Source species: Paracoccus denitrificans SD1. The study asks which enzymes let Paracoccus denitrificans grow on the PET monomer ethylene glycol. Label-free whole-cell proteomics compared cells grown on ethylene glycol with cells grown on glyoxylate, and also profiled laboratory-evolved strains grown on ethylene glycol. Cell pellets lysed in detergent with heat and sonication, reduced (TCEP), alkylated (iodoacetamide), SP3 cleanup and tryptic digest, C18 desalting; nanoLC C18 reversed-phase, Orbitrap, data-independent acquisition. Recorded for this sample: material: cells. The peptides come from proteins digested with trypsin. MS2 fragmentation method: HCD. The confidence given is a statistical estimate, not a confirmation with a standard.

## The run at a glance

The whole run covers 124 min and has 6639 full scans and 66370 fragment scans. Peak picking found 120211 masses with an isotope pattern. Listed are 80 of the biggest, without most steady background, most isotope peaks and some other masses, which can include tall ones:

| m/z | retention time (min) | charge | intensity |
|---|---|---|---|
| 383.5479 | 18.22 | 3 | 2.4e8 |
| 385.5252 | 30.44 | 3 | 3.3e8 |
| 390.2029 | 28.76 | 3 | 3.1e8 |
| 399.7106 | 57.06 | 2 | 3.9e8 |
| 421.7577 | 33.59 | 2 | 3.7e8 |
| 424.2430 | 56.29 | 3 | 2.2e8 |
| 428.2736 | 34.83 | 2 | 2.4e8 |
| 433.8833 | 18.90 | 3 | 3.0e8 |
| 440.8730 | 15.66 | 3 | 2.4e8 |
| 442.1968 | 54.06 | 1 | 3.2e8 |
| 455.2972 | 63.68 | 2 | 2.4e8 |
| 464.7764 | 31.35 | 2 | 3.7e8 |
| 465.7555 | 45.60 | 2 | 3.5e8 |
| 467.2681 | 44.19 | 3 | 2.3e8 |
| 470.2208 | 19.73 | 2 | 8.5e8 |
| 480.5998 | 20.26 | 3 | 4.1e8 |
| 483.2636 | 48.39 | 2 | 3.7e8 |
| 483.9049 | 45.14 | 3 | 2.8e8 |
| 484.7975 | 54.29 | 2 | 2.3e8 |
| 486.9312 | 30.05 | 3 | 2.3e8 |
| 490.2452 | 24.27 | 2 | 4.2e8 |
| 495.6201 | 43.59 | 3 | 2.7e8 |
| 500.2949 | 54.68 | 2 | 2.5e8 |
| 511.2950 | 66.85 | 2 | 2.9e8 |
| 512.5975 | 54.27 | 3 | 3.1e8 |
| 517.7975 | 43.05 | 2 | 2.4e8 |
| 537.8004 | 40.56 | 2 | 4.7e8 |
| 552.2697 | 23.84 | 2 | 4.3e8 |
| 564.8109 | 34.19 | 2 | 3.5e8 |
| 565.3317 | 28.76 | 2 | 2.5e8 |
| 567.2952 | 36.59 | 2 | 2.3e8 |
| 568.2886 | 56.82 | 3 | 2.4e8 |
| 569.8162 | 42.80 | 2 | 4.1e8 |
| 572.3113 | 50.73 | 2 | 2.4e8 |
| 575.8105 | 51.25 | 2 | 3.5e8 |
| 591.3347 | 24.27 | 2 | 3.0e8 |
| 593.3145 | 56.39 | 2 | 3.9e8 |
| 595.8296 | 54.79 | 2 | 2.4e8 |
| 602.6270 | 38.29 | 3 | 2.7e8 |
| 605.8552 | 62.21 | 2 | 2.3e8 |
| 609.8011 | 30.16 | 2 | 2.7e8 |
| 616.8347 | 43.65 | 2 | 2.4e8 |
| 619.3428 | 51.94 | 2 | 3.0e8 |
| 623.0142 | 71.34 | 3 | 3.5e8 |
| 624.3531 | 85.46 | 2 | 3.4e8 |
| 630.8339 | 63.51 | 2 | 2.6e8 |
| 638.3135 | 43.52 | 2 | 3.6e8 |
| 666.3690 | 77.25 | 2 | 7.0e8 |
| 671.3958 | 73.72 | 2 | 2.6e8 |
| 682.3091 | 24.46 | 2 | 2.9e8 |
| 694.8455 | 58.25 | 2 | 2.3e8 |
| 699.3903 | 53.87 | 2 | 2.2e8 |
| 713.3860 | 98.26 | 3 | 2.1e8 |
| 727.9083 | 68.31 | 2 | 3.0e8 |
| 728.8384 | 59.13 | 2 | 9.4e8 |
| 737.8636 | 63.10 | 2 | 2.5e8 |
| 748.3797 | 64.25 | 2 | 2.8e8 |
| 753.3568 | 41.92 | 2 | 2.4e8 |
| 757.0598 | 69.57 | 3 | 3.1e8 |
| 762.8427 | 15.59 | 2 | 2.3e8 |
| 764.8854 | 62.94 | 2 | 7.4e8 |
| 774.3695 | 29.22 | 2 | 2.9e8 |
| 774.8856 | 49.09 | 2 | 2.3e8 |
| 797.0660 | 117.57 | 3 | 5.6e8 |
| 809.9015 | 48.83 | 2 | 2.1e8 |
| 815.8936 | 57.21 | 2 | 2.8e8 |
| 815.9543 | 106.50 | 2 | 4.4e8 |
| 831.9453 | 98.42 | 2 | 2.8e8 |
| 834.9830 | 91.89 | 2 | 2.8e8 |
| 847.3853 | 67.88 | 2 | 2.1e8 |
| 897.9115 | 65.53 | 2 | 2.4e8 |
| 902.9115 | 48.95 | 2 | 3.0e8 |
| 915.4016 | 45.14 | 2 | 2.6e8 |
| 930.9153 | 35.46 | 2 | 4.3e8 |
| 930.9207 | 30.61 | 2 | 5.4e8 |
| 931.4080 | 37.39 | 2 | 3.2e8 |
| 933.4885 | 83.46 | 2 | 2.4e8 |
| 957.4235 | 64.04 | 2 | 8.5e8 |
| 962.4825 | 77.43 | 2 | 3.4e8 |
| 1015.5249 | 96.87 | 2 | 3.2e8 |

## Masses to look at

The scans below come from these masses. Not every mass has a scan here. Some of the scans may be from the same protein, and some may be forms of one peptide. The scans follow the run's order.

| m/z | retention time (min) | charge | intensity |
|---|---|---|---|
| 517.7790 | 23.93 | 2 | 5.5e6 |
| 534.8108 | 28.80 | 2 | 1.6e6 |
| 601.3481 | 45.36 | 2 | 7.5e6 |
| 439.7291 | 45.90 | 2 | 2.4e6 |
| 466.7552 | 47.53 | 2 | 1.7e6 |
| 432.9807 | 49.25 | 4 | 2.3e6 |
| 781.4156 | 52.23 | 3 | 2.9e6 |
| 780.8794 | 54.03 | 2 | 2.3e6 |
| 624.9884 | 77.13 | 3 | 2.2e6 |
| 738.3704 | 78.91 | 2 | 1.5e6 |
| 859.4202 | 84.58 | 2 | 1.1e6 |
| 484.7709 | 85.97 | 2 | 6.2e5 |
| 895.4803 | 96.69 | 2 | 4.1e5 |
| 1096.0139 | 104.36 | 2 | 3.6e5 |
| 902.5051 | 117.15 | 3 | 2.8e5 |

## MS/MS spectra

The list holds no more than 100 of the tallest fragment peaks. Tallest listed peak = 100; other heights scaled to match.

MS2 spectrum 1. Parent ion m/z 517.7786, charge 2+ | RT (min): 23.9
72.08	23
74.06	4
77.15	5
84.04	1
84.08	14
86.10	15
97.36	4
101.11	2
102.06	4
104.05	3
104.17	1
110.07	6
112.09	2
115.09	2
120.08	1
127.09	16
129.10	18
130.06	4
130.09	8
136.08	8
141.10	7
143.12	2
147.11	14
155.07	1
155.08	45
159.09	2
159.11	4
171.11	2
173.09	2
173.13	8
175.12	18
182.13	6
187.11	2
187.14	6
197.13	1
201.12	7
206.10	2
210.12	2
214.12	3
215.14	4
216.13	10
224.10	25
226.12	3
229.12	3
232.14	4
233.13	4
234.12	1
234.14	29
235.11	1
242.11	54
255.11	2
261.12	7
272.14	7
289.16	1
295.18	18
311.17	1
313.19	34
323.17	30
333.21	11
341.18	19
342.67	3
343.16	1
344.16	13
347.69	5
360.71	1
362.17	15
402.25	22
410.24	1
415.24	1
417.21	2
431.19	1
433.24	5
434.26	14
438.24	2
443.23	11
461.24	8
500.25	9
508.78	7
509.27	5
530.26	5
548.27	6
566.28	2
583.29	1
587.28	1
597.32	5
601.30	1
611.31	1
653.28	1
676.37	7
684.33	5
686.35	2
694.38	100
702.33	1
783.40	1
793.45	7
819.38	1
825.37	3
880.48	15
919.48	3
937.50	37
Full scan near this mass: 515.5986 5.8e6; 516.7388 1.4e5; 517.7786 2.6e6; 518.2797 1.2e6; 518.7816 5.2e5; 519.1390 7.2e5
Candidate sequences:
1. PGSVPYTVSK (0.99)
Marked peaks: y(1) = 147.11; y(2) = 234.14; y(3) = 333.21; y(4) = 434.26; y(5) = 597.32; y(6) = 694.38; y(6)(2+) = 347.69; y(7) = 793.45; y(8) = 880.48; y(9) = 937.50; b(2) = 155.08; b(3) = 242.11; b(4) = 341.18; b(5) = 438.24; b(6) = 601.30; y(1)-H2O = 129.10; y(1)-NH3 = 130.09; y(2)-H2O = 216.13; y(6)-H2O = 676.37; y(9)-H2O = 919.48; b(3)-H2O = 224.10; b(4)-H2O = 323.17; b(6)-H2O = 583.29; b(7)-H2O = 684.33; b(8)-H2O = 783.40; a(2) = 127.09; a(3) = 214.12; a(4) = 313.19; a(5) = 410.24; prec-H2O(2+) = 508.78; prec-NH3(2+) = 509.27; int. SV-CO = 159.11; int. TV-CO = 173.13; int. SV = 187.11; int. VP = 197.13; int. TV = 201.12; int. PY-CO = 233.13; int. PY = 261.12; int. PYT-H2O = 344.16; int. PYT = 362.17; int. VPYT = 461.24; int. PYTVS = 548.27; imm(V) = 72.08; imm(T) = 74.06; imm(K-NH3) = 84.08; imm(K) = 101.11; imm(Y) = 136.08

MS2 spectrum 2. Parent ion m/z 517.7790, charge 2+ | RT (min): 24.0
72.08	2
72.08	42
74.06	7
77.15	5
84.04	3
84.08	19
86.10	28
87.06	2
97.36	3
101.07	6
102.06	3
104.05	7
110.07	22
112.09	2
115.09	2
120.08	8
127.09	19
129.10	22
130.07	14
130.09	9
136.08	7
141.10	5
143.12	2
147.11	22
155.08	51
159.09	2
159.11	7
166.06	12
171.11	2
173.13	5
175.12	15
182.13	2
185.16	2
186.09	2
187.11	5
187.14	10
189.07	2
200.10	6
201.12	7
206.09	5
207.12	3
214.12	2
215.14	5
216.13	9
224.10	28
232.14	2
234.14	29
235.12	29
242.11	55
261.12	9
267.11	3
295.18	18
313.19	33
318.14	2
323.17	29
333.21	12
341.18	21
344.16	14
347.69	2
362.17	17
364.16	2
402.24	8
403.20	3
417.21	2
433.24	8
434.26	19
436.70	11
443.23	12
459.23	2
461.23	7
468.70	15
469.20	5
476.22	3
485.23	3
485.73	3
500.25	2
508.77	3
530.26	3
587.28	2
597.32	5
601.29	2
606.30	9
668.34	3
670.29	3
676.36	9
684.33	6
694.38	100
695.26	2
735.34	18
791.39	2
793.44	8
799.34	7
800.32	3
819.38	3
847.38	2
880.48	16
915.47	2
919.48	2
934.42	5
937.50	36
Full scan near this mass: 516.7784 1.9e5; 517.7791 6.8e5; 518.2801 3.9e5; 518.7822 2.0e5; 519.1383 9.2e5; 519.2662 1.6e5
Same precursor as scan 1 and at about the same time. Recurring here: that scan's y(3), y(4), y(5), y(6), y(6)(2+), y(7), y(8) and y(9).
Candidate sequences:
1. PGSVPYTVSK (0.99)
Marked peaks: y(1) = 147.11; y(2) = 234.14; y(3) = 333.21; y(4) = 434.26; y(5) = 597.32; y(6) = 694.38; y(6)(2+) = 347.69; y(7) = 793.44; y(8) = 880.48; y(9) = 937.50; b(2) = 155.08; b(3) = 242.11; b(4) = 341.18; y(1)-H2O = 129.10; y(1)-NH3 = 130.09; y(2)-H2O = 216.13; y(9)-H2O = 919.48; b(3)-H2O = 224.10; b(4)-H2O = 323.17; b(7)-H2O = 684.33; a(2) = 127.09; a(3) = 214.12; a(4) = 313.19; prec-H2O(2+) = 508.77; int. SV-CO = 159.11; int. TV-CO = 173.13; int. SV = 187.11; int. TV = 201.12; int. PY = 261.12; int. PYT-H2O = 344.16; int. PYT = 362.17; imm(V) = 72.08; imm(T) = 74.06; imm(K-NH3) = 84.08; imm(Y) = 136.08

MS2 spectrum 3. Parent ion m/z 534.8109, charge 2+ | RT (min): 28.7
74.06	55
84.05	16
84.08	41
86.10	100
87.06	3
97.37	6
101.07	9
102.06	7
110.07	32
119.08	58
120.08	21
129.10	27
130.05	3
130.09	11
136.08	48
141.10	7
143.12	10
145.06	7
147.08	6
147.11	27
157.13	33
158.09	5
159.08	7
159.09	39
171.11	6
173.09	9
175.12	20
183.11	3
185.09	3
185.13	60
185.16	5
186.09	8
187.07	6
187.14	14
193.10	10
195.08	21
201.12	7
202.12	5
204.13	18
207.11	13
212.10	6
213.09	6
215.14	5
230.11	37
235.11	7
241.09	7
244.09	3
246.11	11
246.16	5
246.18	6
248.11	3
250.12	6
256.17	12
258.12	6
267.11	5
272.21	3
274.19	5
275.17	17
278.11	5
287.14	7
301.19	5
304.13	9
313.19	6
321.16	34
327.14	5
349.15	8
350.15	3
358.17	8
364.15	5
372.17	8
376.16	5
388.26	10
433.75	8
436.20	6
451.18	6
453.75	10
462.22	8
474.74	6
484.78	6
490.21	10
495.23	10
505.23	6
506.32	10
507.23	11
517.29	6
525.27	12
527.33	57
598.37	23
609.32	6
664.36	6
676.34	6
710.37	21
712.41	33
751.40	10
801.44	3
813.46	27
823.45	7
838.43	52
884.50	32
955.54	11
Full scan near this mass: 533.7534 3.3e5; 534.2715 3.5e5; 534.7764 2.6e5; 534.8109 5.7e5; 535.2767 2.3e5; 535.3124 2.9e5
Candidate sequences:
1. LAATNAPALAR (0.99)
Marked peaks: y(1) = 175.12; y(2) = 246.16; y(5) = 527.33; y(6) = 598.37; y(7) = 712.41; y(8) = 813.46; y(9) = 884.50; y(10) = 955.54; b(2) = 185.13; b(3) = 256.17; y(1)-NH3 = 158.09; y(9)-H2O(2+) = 433.75; a(2) = 157.13; int. ATN = 287.14; int. AATN = 358.17; imm(T) = 74.06; imm(L/I) = 86.10; imm(N) = 87.06
Apparently also in the isolation window: TQSSFELAGK (2+, m/z 534.27): y(1) = 147.11; y(2) = 204.13; b(2) = 230.11; y(3) = 275.17; y(4) = 388.26; y(6) = 664.36; y(7) = 751.40; y(8) = 838.43

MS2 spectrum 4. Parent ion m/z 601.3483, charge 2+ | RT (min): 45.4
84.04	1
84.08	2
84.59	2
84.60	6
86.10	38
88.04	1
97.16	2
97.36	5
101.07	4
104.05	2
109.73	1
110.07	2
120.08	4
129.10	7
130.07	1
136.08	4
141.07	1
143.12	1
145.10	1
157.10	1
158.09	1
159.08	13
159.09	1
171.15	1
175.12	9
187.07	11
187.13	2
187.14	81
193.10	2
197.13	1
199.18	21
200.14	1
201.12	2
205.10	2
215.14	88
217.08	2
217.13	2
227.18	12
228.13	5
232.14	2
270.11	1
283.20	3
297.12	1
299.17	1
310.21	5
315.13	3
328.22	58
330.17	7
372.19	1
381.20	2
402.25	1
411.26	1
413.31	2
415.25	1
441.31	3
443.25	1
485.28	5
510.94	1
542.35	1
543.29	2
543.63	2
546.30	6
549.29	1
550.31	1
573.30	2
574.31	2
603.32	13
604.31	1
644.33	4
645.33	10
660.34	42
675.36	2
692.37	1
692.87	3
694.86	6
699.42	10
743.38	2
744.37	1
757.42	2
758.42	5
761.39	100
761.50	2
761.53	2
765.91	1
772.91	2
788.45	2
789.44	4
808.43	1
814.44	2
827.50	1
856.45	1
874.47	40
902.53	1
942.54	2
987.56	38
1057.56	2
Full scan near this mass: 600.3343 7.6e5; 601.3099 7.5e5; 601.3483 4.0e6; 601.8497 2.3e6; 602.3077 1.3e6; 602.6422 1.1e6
Candidate sequences:
1. TILITGGGSGIGR (0.99)
Marked peaks: y(1) = 175.12; y(2) = 232.14; y(4) = 402.25; y(6) = 546.30; y(7) = 603.32; y(8) = 660.34; y(9) = 761.39; y(9)(2+) = 381.20; y(10) = 874.47; y(11) = 987.56; b(2) = 215.14; b(3) = 328.22; b(4) = 441.31; b(5) = 542.35; y(1)-NH3 = 158.09; y(9)-H2O = 743.38; y(9)-H2O(2+) = 372.19; y(11)-H2O(2+) = 485.28; b(2)-H2O = 197.13; b(3)-H2O = 310.21; a(2) = 187.14; a(4) = 413.31; int. TG-H2O = 141.07; int. TG = 159.08; int. IL-CO = 199.18; int. IL = 227.18; int. GIG = 228.13; imm(L/I) = 86.10
Apparently also in the isolation window: DAAGVVTMDDKPSQVLR (3+, m/z 601.31): b(2) = 187.07; b(4) = 315.13; y(6) = 699.42; y(8) = 942.54; y(9) = 1057.56

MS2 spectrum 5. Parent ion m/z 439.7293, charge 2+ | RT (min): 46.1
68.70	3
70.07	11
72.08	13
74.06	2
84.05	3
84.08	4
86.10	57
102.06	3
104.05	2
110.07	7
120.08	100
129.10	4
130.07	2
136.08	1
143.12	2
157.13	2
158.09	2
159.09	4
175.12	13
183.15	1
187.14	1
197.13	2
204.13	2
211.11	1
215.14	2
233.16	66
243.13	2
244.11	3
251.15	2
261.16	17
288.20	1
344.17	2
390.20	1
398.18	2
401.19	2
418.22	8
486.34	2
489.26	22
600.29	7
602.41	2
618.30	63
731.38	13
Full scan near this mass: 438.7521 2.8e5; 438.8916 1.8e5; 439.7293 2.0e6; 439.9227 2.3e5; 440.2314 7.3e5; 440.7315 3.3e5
Candidate sequences:
1. FLEAGWR (0.99)
Marked peaks: y(1) = 175.12; y(3) = 418.22; y(4) = 489.26; y(5) = 618.30; y(6) = 731.38; b(2) = 261.16; b(3) = 390.20; y(1)-NH3 = 158.09; y(2)-NH3 = 344.17; y(3)-NH3 = 401.19; y(5)-H2O = 600.29; a(2) = 233.16; int. LE-CO = 215.14; int. LE = 243.13; int. GW = 244.11; imm(E-H2O) = 84.05; imm(L/I) = 86.10; imm(E) = 102.06; imm(F) = 120.08; imm(W) = 159.09

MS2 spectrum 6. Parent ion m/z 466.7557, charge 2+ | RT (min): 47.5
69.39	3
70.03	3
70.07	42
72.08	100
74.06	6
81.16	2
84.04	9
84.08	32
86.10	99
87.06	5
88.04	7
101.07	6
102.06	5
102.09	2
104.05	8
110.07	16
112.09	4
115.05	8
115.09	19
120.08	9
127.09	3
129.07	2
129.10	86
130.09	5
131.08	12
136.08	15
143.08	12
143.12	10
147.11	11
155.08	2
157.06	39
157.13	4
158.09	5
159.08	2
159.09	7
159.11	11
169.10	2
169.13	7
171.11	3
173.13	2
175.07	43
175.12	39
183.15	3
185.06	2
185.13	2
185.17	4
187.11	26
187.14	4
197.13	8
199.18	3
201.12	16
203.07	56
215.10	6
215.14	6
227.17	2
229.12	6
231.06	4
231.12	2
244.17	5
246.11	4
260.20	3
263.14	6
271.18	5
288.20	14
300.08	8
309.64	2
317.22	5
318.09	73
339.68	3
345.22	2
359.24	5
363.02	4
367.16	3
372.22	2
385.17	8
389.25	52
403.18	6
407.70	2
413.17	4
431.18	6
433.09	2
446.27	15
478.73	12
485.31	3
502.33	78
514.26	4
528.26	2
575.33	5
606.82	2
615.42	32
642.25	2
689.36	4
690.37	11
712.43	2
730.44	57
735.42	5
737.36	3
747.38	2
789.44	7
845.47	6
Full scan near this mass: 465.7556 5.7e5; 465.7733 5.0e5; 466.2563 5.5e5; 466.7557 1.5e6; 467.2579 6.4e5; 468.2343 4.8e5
Candidate sequences:
1. SVDTEIIR (0.50)
Marked peaks: y(1) = 175.12; y(2) = 288.20; y(7) = 845.47; b(2) = 187.11; b(4) = 403.18; y(1)-NH3 = 158.09; y(2)-NH3 = 271.18; b(2)-H2O = 169.10; b(4)-H2O = 385.17; a(2) = 159.11; imm(V) = 72.08; imm(T) = 74.06; imm(E-H2O) = 84.04; imm(L/I) = 86.10; imm(D) = 88.04; imm(E) = 102.06; imm(R-NH3) = 112.09

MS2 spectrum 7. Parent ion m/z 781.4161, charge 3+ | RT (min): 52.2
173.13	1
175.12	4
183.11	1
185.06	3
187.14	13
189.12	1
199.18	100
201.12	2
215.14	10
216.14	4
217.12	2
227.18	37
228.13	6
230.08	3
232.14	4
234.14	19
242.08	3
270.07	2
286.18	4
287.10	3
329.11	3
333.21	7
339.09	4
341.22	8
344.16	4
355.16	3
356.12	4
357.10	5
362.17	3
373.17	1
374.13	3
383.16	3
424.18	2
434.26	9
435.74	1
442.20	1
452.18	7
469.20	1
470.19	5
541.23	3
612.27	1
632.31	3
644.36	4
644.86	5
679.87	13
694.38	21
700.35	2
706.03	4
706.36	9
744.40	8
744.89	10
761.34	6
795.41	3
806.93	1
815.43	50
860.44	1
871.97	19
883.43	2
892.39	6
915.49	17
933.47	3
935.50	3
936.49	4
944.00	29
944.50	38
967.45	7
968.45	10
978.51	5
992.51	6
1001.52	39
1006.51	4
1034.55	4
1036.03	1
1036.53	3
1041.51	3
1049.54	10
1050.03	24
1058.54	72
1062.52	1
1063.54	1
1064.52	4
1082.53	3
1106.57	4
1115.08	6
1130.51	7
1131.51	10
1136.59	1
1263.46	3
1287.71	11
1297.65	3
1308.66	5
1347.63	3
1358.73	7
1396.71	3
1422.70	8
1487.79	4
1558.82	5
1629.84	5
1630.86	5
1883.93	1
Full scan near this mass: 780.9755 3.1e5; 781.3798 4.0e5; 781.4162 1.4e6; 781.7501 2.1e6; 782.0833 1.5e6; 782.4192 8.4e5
Relative to scan 2, the neutral mass is about 1307.68 Da heavier. Shared peaks include that scan's y(2), y(3), y(4) and y(6). Shifted by that mass, divided by the ion's charge: scan 2's y(6)(2+) to 1001.52 (y(20)(2+) here).
Candidate sequences:
1. IINN(deam)GSIAAEAPRPGSVPYTVSK (0.98)
Marked peaks: y(2) = 234.14; y(3) = 333.21; y(4) = 434.26; y(6) = 694.38; y(10) = 1034.55; y(12) = 1287.71; y(12)(2+) = 644.36; y(13)(2+) = 679.87; y(14) = 1487.79; y(14)(2+) = 744.40; y(15) = 1558.82; y(16)(2+) = 815.43; y(17)(2+) = 871.97; y(18)(2+) = 915.49; y(19)(2+) = 944.00; y(20)(2+) = 1001.52; y(21)(2+) = 1058.54; y(21)(3+) = 706.03; y(22)(2+) = 1115.08; b(2) = 227.18; b(3) = 341.22; y(2)-H2O = 216.14; y(2)-NH3 = 217.12; y(16)-NH3(2+) = 806.93; y(20)-H2O(2+) = 992.51; y(21)-H2O(2+) = 1049.54; y(21)-NH3(2+) = 1050.03; y(22)-NH3(2+) = 1106.57; b(17)-H2O = 1630.86; a(2) = 199.18; int. SI-CO = 173.13; int. SI-H2O = 183.11; int. SI = 201.12; int. IN = 228.13; int. NN(deam) = 230.08; int. NN(deam)G = 287.10; int. PYT-H2O = 344.16; int. PYT = 362.17; int. N(deam)GSI = 373.17; int. NN(deam)GS = 374.13; y(12)(2+) 13C = 644.86; y(21)(3+) 13C = 706.36; y(19)(2+) 13C = 944.50

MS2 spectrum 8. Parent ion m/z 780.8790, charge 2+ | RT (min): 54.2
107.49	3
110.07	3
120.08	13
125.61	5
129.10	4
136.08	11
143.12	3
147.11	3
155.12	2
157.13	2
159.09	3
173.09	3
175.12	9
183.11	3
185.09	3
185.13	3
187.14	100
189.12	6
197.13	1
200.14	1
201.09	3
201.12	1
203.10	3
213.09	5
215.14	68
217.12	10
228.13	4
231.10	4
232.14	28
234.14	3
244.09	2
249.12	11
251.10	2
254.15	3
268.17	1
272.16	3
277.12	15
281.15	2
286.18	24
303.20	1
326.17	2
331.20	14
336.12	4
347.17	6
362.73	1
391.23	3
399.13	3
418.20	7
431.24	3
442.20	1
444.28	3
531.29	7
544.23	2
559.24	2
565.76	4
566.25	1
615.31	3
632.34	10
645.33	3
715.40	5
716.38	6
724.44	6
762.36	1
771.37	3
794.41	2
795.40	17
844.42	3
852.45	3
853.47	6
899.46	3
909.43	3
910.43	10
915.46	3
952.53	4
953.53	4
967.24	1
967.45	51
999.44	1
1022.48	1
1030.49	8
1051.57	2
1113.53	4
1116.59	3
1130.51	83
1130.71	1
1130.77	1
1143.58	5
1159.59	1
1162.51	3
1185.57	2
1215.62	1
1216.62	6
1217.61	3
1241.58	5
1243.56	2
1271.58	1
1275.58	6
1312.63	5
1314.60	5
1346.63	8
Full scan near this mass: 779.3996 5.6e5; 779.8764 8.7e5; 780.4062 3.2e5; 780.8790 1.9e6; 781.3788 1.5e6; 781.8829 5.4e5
Candidate sequences: unassigned

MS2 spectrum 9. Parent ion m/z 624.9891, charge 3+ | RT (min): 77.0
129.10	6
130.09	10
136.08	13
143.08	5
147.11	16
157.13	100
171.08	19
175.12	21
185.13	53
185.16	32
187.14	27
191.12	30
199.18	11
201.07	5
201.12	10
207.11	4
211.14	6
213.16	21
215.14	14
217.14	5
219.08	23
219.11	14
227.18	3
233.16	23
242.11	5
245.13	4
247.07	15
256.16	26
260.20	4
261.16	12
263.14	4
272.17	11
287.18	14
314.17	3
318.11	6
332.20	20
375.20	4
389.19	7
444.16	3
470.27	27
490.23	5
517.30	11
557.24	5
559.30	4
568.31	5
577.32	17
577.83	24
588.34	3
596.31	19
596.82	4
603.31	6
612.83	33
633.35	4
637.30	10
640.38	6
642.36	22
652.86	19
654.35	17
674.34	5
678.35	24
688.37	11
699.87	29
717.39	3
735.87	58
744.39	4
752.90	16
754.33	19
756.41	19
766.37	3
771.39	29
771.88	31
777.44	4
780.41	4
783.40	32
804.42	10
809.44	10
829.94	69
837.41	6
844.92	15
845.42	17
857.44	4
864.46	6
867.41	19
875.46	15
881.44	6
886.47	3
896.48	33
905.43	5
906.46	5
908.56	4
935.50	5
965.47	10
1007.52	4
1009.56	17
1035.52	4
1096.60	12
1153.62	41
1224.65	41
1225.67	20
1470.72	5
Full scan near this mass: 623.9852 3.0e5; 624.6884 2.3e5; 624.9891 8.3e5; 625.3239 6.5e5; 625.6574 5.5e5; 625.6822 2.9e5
Candidate sequences: no peptide assigned

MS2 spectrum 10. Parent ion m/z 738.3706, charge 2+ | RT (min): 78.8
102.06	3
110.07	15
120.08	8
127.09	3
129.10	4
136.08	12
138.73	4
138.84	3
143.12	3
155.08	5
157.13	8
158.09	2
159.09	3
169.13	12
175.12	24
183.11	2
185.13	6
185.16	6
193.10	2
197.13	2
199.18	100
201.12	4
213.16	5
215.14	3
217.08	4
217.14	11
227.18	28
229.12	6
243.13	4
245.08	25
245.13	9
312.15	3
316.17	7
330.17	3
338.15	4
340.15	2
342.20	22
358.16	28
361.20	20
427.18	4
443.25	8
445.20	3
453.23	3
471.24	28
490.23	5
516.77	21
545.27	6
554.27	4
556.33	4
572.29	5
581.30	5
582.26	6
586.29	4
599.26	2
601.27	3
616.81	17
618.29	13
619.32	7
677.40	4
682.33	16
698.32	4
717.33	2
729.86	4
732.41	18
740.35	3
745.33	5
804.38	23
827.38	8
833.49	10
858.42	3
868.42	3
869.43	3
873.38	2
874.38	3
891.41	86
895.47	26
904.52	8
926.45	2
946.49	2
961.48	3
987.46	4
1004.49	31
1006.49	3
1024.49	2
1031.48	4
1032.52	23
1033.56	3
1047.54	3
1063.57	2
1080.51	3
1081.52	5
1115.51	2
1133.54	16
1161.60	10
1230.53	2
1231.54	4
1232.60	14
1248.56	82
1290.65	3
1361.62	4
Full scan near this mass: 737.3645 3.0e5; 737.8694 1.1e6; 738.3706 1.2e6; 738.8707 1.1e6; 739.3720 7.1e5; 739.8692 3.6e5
Candidate sequences:
1. LIDEISWQEWR via the M+1 peak (0.99)
Marked peaks: y(1) = 175.12; y(2) = 361.20; y(5) = 804.38; y(6) = 891.41; y(7) = 1004.49; y(8) = 1133.54; y(9) = 1248.56; b(2) = 227.18; b(3) = 342.20; b(4) = 471.24; y(1)-NH3 = 158.09; y(4)-NH3 = 601.27; y(6)-NH3 = 874.38; y(9)-NH3 = 1231.54; b(4)-H2O = 453.23; a(2) = 199.18; a(4) = 443.25; int. IS-H2O = 183.11; int. IS = 201.12; int. EI-CO = 215.14; int. DE-CO = 217.08; int. ID = 229.12; int. EI = 243.13; int. DE = 245.08; int. EIS-H2O = 312.15; int. EIS = 330.17; int. IDE-H2O = 340.15; int. IDE = 358.16; imm(E) = 102.06; imm(W) = 159.09

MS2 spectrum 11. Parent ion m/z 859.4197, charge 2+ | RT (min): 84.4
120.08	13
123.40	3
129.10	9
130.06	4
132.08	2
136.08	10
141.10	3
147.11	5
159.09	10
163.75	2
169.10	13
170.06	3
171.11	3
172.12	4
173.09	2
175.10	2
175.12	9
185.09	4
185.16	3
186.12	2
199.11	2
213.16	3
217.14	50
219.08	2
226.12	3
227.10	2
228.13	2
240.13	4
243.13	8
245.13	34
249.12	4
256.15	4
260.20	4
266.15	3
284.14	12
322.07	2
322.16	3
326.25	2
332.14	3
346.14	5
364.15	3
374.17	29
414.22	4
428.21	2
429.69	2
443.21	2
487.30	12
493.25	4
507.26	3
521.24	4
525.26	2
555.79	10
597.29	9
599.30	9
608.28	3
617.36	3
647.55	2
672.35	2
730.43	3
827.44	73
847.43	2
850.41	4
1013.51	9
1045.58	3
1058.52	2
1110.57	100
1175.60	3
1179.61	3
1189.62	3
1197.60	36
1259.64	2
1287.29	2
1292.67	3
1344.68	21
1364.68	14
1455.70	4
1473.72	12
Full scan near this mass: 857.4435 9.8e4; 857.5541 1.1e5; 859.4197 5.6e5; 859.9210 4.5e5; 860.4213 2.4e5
Candidate sequences:
1. MIEFSPWPQDLAQR (0.99)
Marked peaks: y(1) = 175.12; y(4) = 487.30; y(7) = 827.44; y(7)(2+) = 414.22; y(8) = 1013.51; y(8)(2+) = 507.26; y(9) = 1110.57; y(9)(2+) = 555.79; y(10) = 1197.60; y(10)(2+) = 599.30; y(11) = 1344.68; y(12) = 1473.72; b(2) = 245.13; b(3) = 374.17; b(4) = 521.24; b(5) = 608.28; y(10)-H2O = 1179.61; y(12)-H2O = 1455.70; a(2) = 217.14; a(4) = 493.25; prec-H2O(2+) = 850.41; int. SP = 185.09; int. PQ = 226.12; int. IE = 243.13; int. PW-CO = 256.15; int. PW = 284.14; int. EFS-H2O = 346.14; int. EFS = 364.15; int. QDLA = 428.21; int. PQDLA = 525.26; imm(F) = 120.08; imm(W) = 159.09

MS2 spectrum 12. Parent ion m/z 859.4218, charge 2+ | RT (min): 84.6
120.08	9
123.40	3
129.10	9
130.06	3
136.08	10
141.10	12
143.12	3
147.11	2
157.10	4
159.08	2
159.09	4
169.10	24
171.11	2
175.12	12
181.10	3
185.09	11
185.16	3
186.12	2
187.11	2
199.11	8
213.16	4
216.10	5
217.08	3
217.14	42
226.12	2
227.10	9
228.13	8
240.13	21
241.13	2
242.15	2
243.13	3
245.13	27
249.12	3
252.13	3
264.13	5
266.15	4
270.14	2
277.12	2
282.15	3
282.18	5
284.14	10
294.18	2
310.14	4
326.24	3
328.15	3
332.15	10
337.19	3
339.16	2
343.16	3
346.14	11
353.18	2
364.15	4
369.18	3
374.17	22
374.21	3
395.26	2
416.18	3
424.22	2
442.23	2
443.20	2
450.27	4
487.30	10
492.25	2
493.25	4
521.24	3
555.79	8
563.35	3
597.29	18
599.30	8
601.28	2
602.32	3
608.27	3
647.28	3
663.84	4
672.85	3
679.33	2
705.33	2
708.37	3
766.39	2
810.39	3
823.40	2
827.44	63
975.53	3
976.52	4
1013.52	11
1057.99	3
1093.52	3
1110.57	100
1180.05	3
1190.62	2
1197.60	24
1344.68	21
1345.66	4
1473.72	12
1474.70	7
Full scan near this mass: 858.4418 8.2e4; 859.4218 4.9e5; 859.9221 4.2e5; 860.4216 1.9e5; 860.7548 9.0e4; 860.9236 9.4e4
The same precursor as scan 11 and at about the same time. Recurring here: scan 11's y(7), y(8), y(9), y(9)(2+), y(10), y(10)(2+), y(11) and y(12).
Candidate sequences:
1. MIEFSPWPQDLAQR (0.99)
Marked peaks: y(1) = 175.12; y(3) = 374.21; y(4) = 487.30; y(5) = 602.32; y(7) = 827.44; y(8) = 1013.52; y(9) = 1110.57; y(9)(2+) = 555.79; y(10) = 1197.60; y(10)(2+) = 599.30; y(11) = 1344.68; y(11)(2+) = 672.85; y(12) = 1473.72; b(2) = 245.13; b(3) = 374.17; b(4) = 521.24; b(5) = 608.27; b(6) = 705.33; y(9)-NH3 = 1093.52; y(11)-H2O(2+) = 663.84; a(2) = 217.14; a(4) = 493.25; int. SP-CO = 157.10; int. SP = 185.09; int. PQ = 226.12; int. IE = 243.13; int. EF-CO = 249.12; int. EF = 277.12; int. PW = 284.14; int. EFS-H2O = 346.14; int. EFS = 364.15; imm(F) = 120.08; imm(W) = 159.09

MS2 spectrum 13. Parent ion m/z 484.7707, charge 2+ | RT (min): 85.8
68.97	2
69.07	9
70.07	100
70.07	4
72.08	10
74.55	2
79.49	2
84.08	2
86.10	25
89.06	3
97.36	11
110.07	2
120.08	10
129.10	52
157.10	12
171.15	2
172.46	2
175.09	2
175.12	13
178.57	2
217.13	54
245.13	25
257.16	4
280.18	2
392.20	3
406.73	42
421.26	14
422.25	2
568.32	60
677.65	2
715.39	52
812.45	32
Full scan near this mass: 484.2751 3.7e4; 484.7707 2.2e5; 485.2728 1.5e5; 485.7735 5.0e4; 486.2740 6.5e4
Candidate sequences:
1. GVPFFFVR (0.99)
Marked peaks: y(1) = 175.12; y(3) = 421.26; y(4) = 568.32; y(5) = 715.39; y(6) = 812.45; y(6)(2+) = 406.73; b(2) = 157.10; y(2)-NH3 = 257.16; a(2) = 129.10; int. PF-CO = 217.13; int. PF = 245.13; int. PFF = 392.20; imm(P) = 70.07; imm(V) = 72.08; imm(F) = 120.08

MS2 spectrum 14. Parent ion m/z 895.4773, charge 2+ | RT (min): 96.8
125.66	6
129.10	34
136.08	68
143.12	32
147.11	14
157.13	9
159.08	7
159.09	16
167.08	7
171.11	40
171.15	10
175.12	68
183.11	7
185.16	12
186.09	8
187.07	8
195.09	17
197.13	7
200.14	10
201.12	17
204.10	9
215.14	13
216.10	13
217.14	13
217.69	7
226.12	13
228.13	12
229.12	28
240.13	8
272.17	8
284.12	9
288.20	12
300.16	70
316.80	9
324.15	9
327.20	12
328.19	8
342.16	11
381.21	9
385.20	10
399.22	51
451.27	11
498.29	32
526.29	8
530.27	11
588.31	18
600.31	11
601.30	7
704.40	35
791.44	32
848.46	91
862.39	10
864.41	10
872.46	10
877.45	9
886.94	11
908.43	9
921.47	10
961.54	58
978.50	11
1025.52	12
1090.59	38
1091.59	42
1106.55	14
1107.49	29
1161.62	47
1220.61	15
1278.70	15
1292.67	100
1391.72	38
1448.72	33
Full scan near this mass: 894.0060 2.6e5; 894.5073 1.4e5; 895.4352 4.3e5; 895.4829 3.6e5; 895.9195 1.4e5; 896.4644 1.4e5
Candidate sequences:
1. GIEVVMAELGSGPVYLR (0.99)
Marked peaks: y(1) = 175.12; y(2) = 288.20; y(3) = 451.27; y(6) = 704.40; y(7) = 791.44; y(8) = 848.46; y(9) = 961.54; y(10) = 1090.59; y(11) = 1161.62; y(12) = 1292.67; y(13) = 1391.72; b(2) = 171.11; b(3) = 300.16; b(4) = 399.22; b(5) = 498.29; b(4)-H2O = 381.21; a(2) = 143.12; int. PV = 197.13; int. EV-CO = 201.12; int. EV = 229.12; int. EVV = 328.19; imm(Y) = 136.08; y(10) 13C = 1091.59

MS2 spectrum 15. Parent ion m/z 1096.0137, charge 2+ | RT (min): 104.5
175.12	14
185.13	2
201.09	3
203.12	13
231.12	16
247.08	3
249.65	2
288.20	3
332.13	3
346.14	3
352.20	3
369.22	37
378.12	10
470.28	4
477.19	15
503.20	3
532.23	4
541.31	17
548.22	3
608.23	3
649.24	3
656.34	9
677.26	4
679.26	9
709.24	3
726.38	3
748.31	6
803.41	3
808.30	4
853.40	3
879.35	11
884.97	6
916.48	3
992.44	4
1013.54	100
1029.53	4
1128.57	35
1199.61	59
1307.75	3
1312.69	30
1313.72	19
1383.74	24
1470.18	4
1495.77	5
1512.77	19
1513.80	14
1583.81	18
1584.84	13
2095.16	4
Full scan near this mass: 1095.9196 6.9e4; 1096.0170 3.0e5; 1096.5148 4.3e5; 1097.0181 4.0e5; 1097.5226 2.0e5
Candidate sequences:
1. MVMDMAEALADPLFDATPPR (0.99)
Marked peaks: y(1) = 175.12; y(3) = 369.22; y(4) = 470.28; y(5) = 541.31; y(6) = 656.34; y(7) = 803.41; y(8) = 916.48; y(9) = 1013.54; y(10) = 1128.57; y(11) = 1199.61; y(12) = 1312.69; y(13) = 1383.74; y(14) = 1512.77; y(15) = 1583.81; b(2) = 231.12; b(4) = 477.19; b(5) = 608.23; b(6) = 679.26; b(7) = 808.30; b(8) = 879.35; b(9) = 992.44; y(3)-NH3 = 352.20; y(14)-NH3 = 1495.77; a(2) = 203.12; int. AL = 185.13; int. AE = 201.09; int. MD = 247.08; int. MAE = 332.13; int. MDM = 378.12

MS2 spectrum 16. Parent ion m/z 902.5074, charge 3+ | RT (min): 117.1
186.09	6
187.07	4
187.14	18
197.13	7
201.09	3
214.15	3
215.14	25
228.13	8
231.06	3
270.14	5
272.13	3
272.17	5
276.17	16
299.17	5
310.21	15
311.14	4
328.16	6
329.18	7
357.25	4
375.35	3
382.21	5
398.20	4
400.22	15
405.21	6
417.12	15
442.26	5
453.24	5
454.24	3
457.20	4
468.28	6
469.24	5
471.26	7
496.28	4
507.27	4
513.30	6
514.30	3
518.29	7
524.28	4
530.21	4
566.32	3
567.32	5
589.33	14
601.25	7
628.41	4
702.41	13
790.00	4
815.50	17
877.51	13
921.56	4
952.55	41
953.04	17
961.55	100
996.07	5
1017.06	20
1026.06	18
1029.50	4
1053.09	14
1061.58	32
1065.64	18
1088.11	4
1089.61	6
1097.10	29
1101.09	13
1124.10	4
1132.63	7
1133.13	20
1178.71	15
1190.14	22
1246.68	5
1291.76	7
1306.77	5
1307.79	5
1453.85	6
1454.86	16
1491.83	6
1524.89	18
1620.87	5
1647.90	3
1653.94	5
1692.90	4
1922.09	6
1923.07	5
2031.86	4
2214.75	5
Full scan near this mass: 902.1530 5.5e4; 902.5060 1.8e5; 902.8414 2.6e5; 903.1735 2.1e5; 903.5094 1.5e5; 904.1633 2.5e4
Candidate sequences:
1. ITLNAAAEPATQAFQLLHLLALETR (0.99)
Marked peaks: y(2) = 276.17; y(3) = 405.21; y(4) = 518.29; y(5) = 589.33; y(6) = 702.41; y(7) = 815.50; y(8) = 952.55; y(9) = 1065.64; y(10) = 1178.71; y(11) = 1306.77; y(12) = 1453.85; y(13) = 1524.89; y(15)(2+) = 877.51; y(17) = 1922.09; y(17)(2+) = 961.55; y(18)(2+) = 1026.06; y(19)(2+) = 1061.58; y(20)(2+) = 1097.10; y(21)(2+) = 1132.63; b(2) = 215.14; b(4) = 442.26; b(5) = 513.30; y(17)-NH3(2+) = 953.04; y(18)-H2O(2+) = 1017.06; y(19)-NH3(2+) = 1053.09; y(20)-H2O(2+) = 1088.11; y(21)-NH3(2+) = 1124.10; b(2)-H2O = 197.13; b(3)-H2O = 310.21; b(5)-NH3 = 496.28; b(6)-H2O = 566.32; b(6)-NH3 = 567.32; a(2) = 187.14; int. NA = 186.09; int. AE = 201.09; int. LN = 228.13; int. PAT = 270.14; int. AAE = 272.13; int. LNA = 299.17; int. NAAA = 328.16; int. TLN = 329.18; int. PATQ = 398.20; int. TLNA = 400.22; int. PATQA = 469.24

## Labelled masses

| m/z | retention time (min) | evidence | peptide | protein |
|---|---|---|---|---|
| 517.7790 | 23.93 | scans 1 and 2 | PGSVPYTVSK | Short-chain dehydrogenase/reductase SDR (A1B5P4) |
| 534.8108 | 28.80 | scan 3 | LAATNAPALAR | HTH cro/C1-type domain-containing protein (A1BAJ2) |
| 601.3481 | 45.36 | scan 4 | TILITGGGSGIGR | Short-chain dehydrogenase/reductase SDR (A1B5P4) |
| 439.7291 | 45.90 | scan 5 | FLEAGWR | Short-chain dehydrogenase/reductase SDR (A1B5P4) |
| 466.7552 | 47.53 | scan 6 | SVDTEIIR (uncertain) | - |
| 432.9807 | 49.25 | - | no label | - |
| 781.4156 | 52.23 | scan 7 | IINN(deam)GSIAAEAPRPGSVPYTVSK | Short-chain dehydrogenase/reductase SDR (A1B5P4) |
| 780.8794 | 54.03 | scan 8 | no label | - |
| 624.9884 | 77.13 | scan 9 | no label | - |
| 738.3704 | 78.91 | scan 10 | LIDEISWQEWR via the M+1 peak | Short-chain dehydrogenase/reductase SDR (A1B5P4) |
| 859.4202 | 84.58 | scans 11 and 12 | MIEFSPWPQDLAQR | 2,3-dihydroxybenzoate-AMP ligase (A1B4N1) |
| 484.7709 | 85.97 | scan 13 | GVPFFFVR | HTH cro/C1-type domain-containing protein (A1BAJ2) |
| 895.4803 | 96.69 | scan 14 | GIEVVMAELGSGPVYLR | HTH cro/C1-type domain-containing protein (A1BAJ2) |
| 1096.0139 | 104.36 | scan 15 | MVMDMAEALADPLFDATPPR | HTH cro/C1-type domain-containing protein (A1BAJ2) |
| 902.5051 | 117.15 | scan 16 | ITLNAAAEPATQAFQLLHLLALETR | HTH cro/C1-type domain-containing protein (A1BAJ2) |

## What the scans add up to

- Scans 1, 2, 4, 5, 7 and 10: 5 peptides of Short-chain dehydrogenase/reductase SDR (Pden_2754, A1B5P4). These scans cover residues 3-15, 21-27, 90-100 and 131-153 of its 245 residues.
- Scans 3, 13, 14, 15 and 16: 5 peptides of HTH cro/C1-type domain-containing protein (Pden_4472, A1BAJ2). These scans cover residues 74-93, 98-108, 188-204, 209-233 and 313-320 of its 464 residues.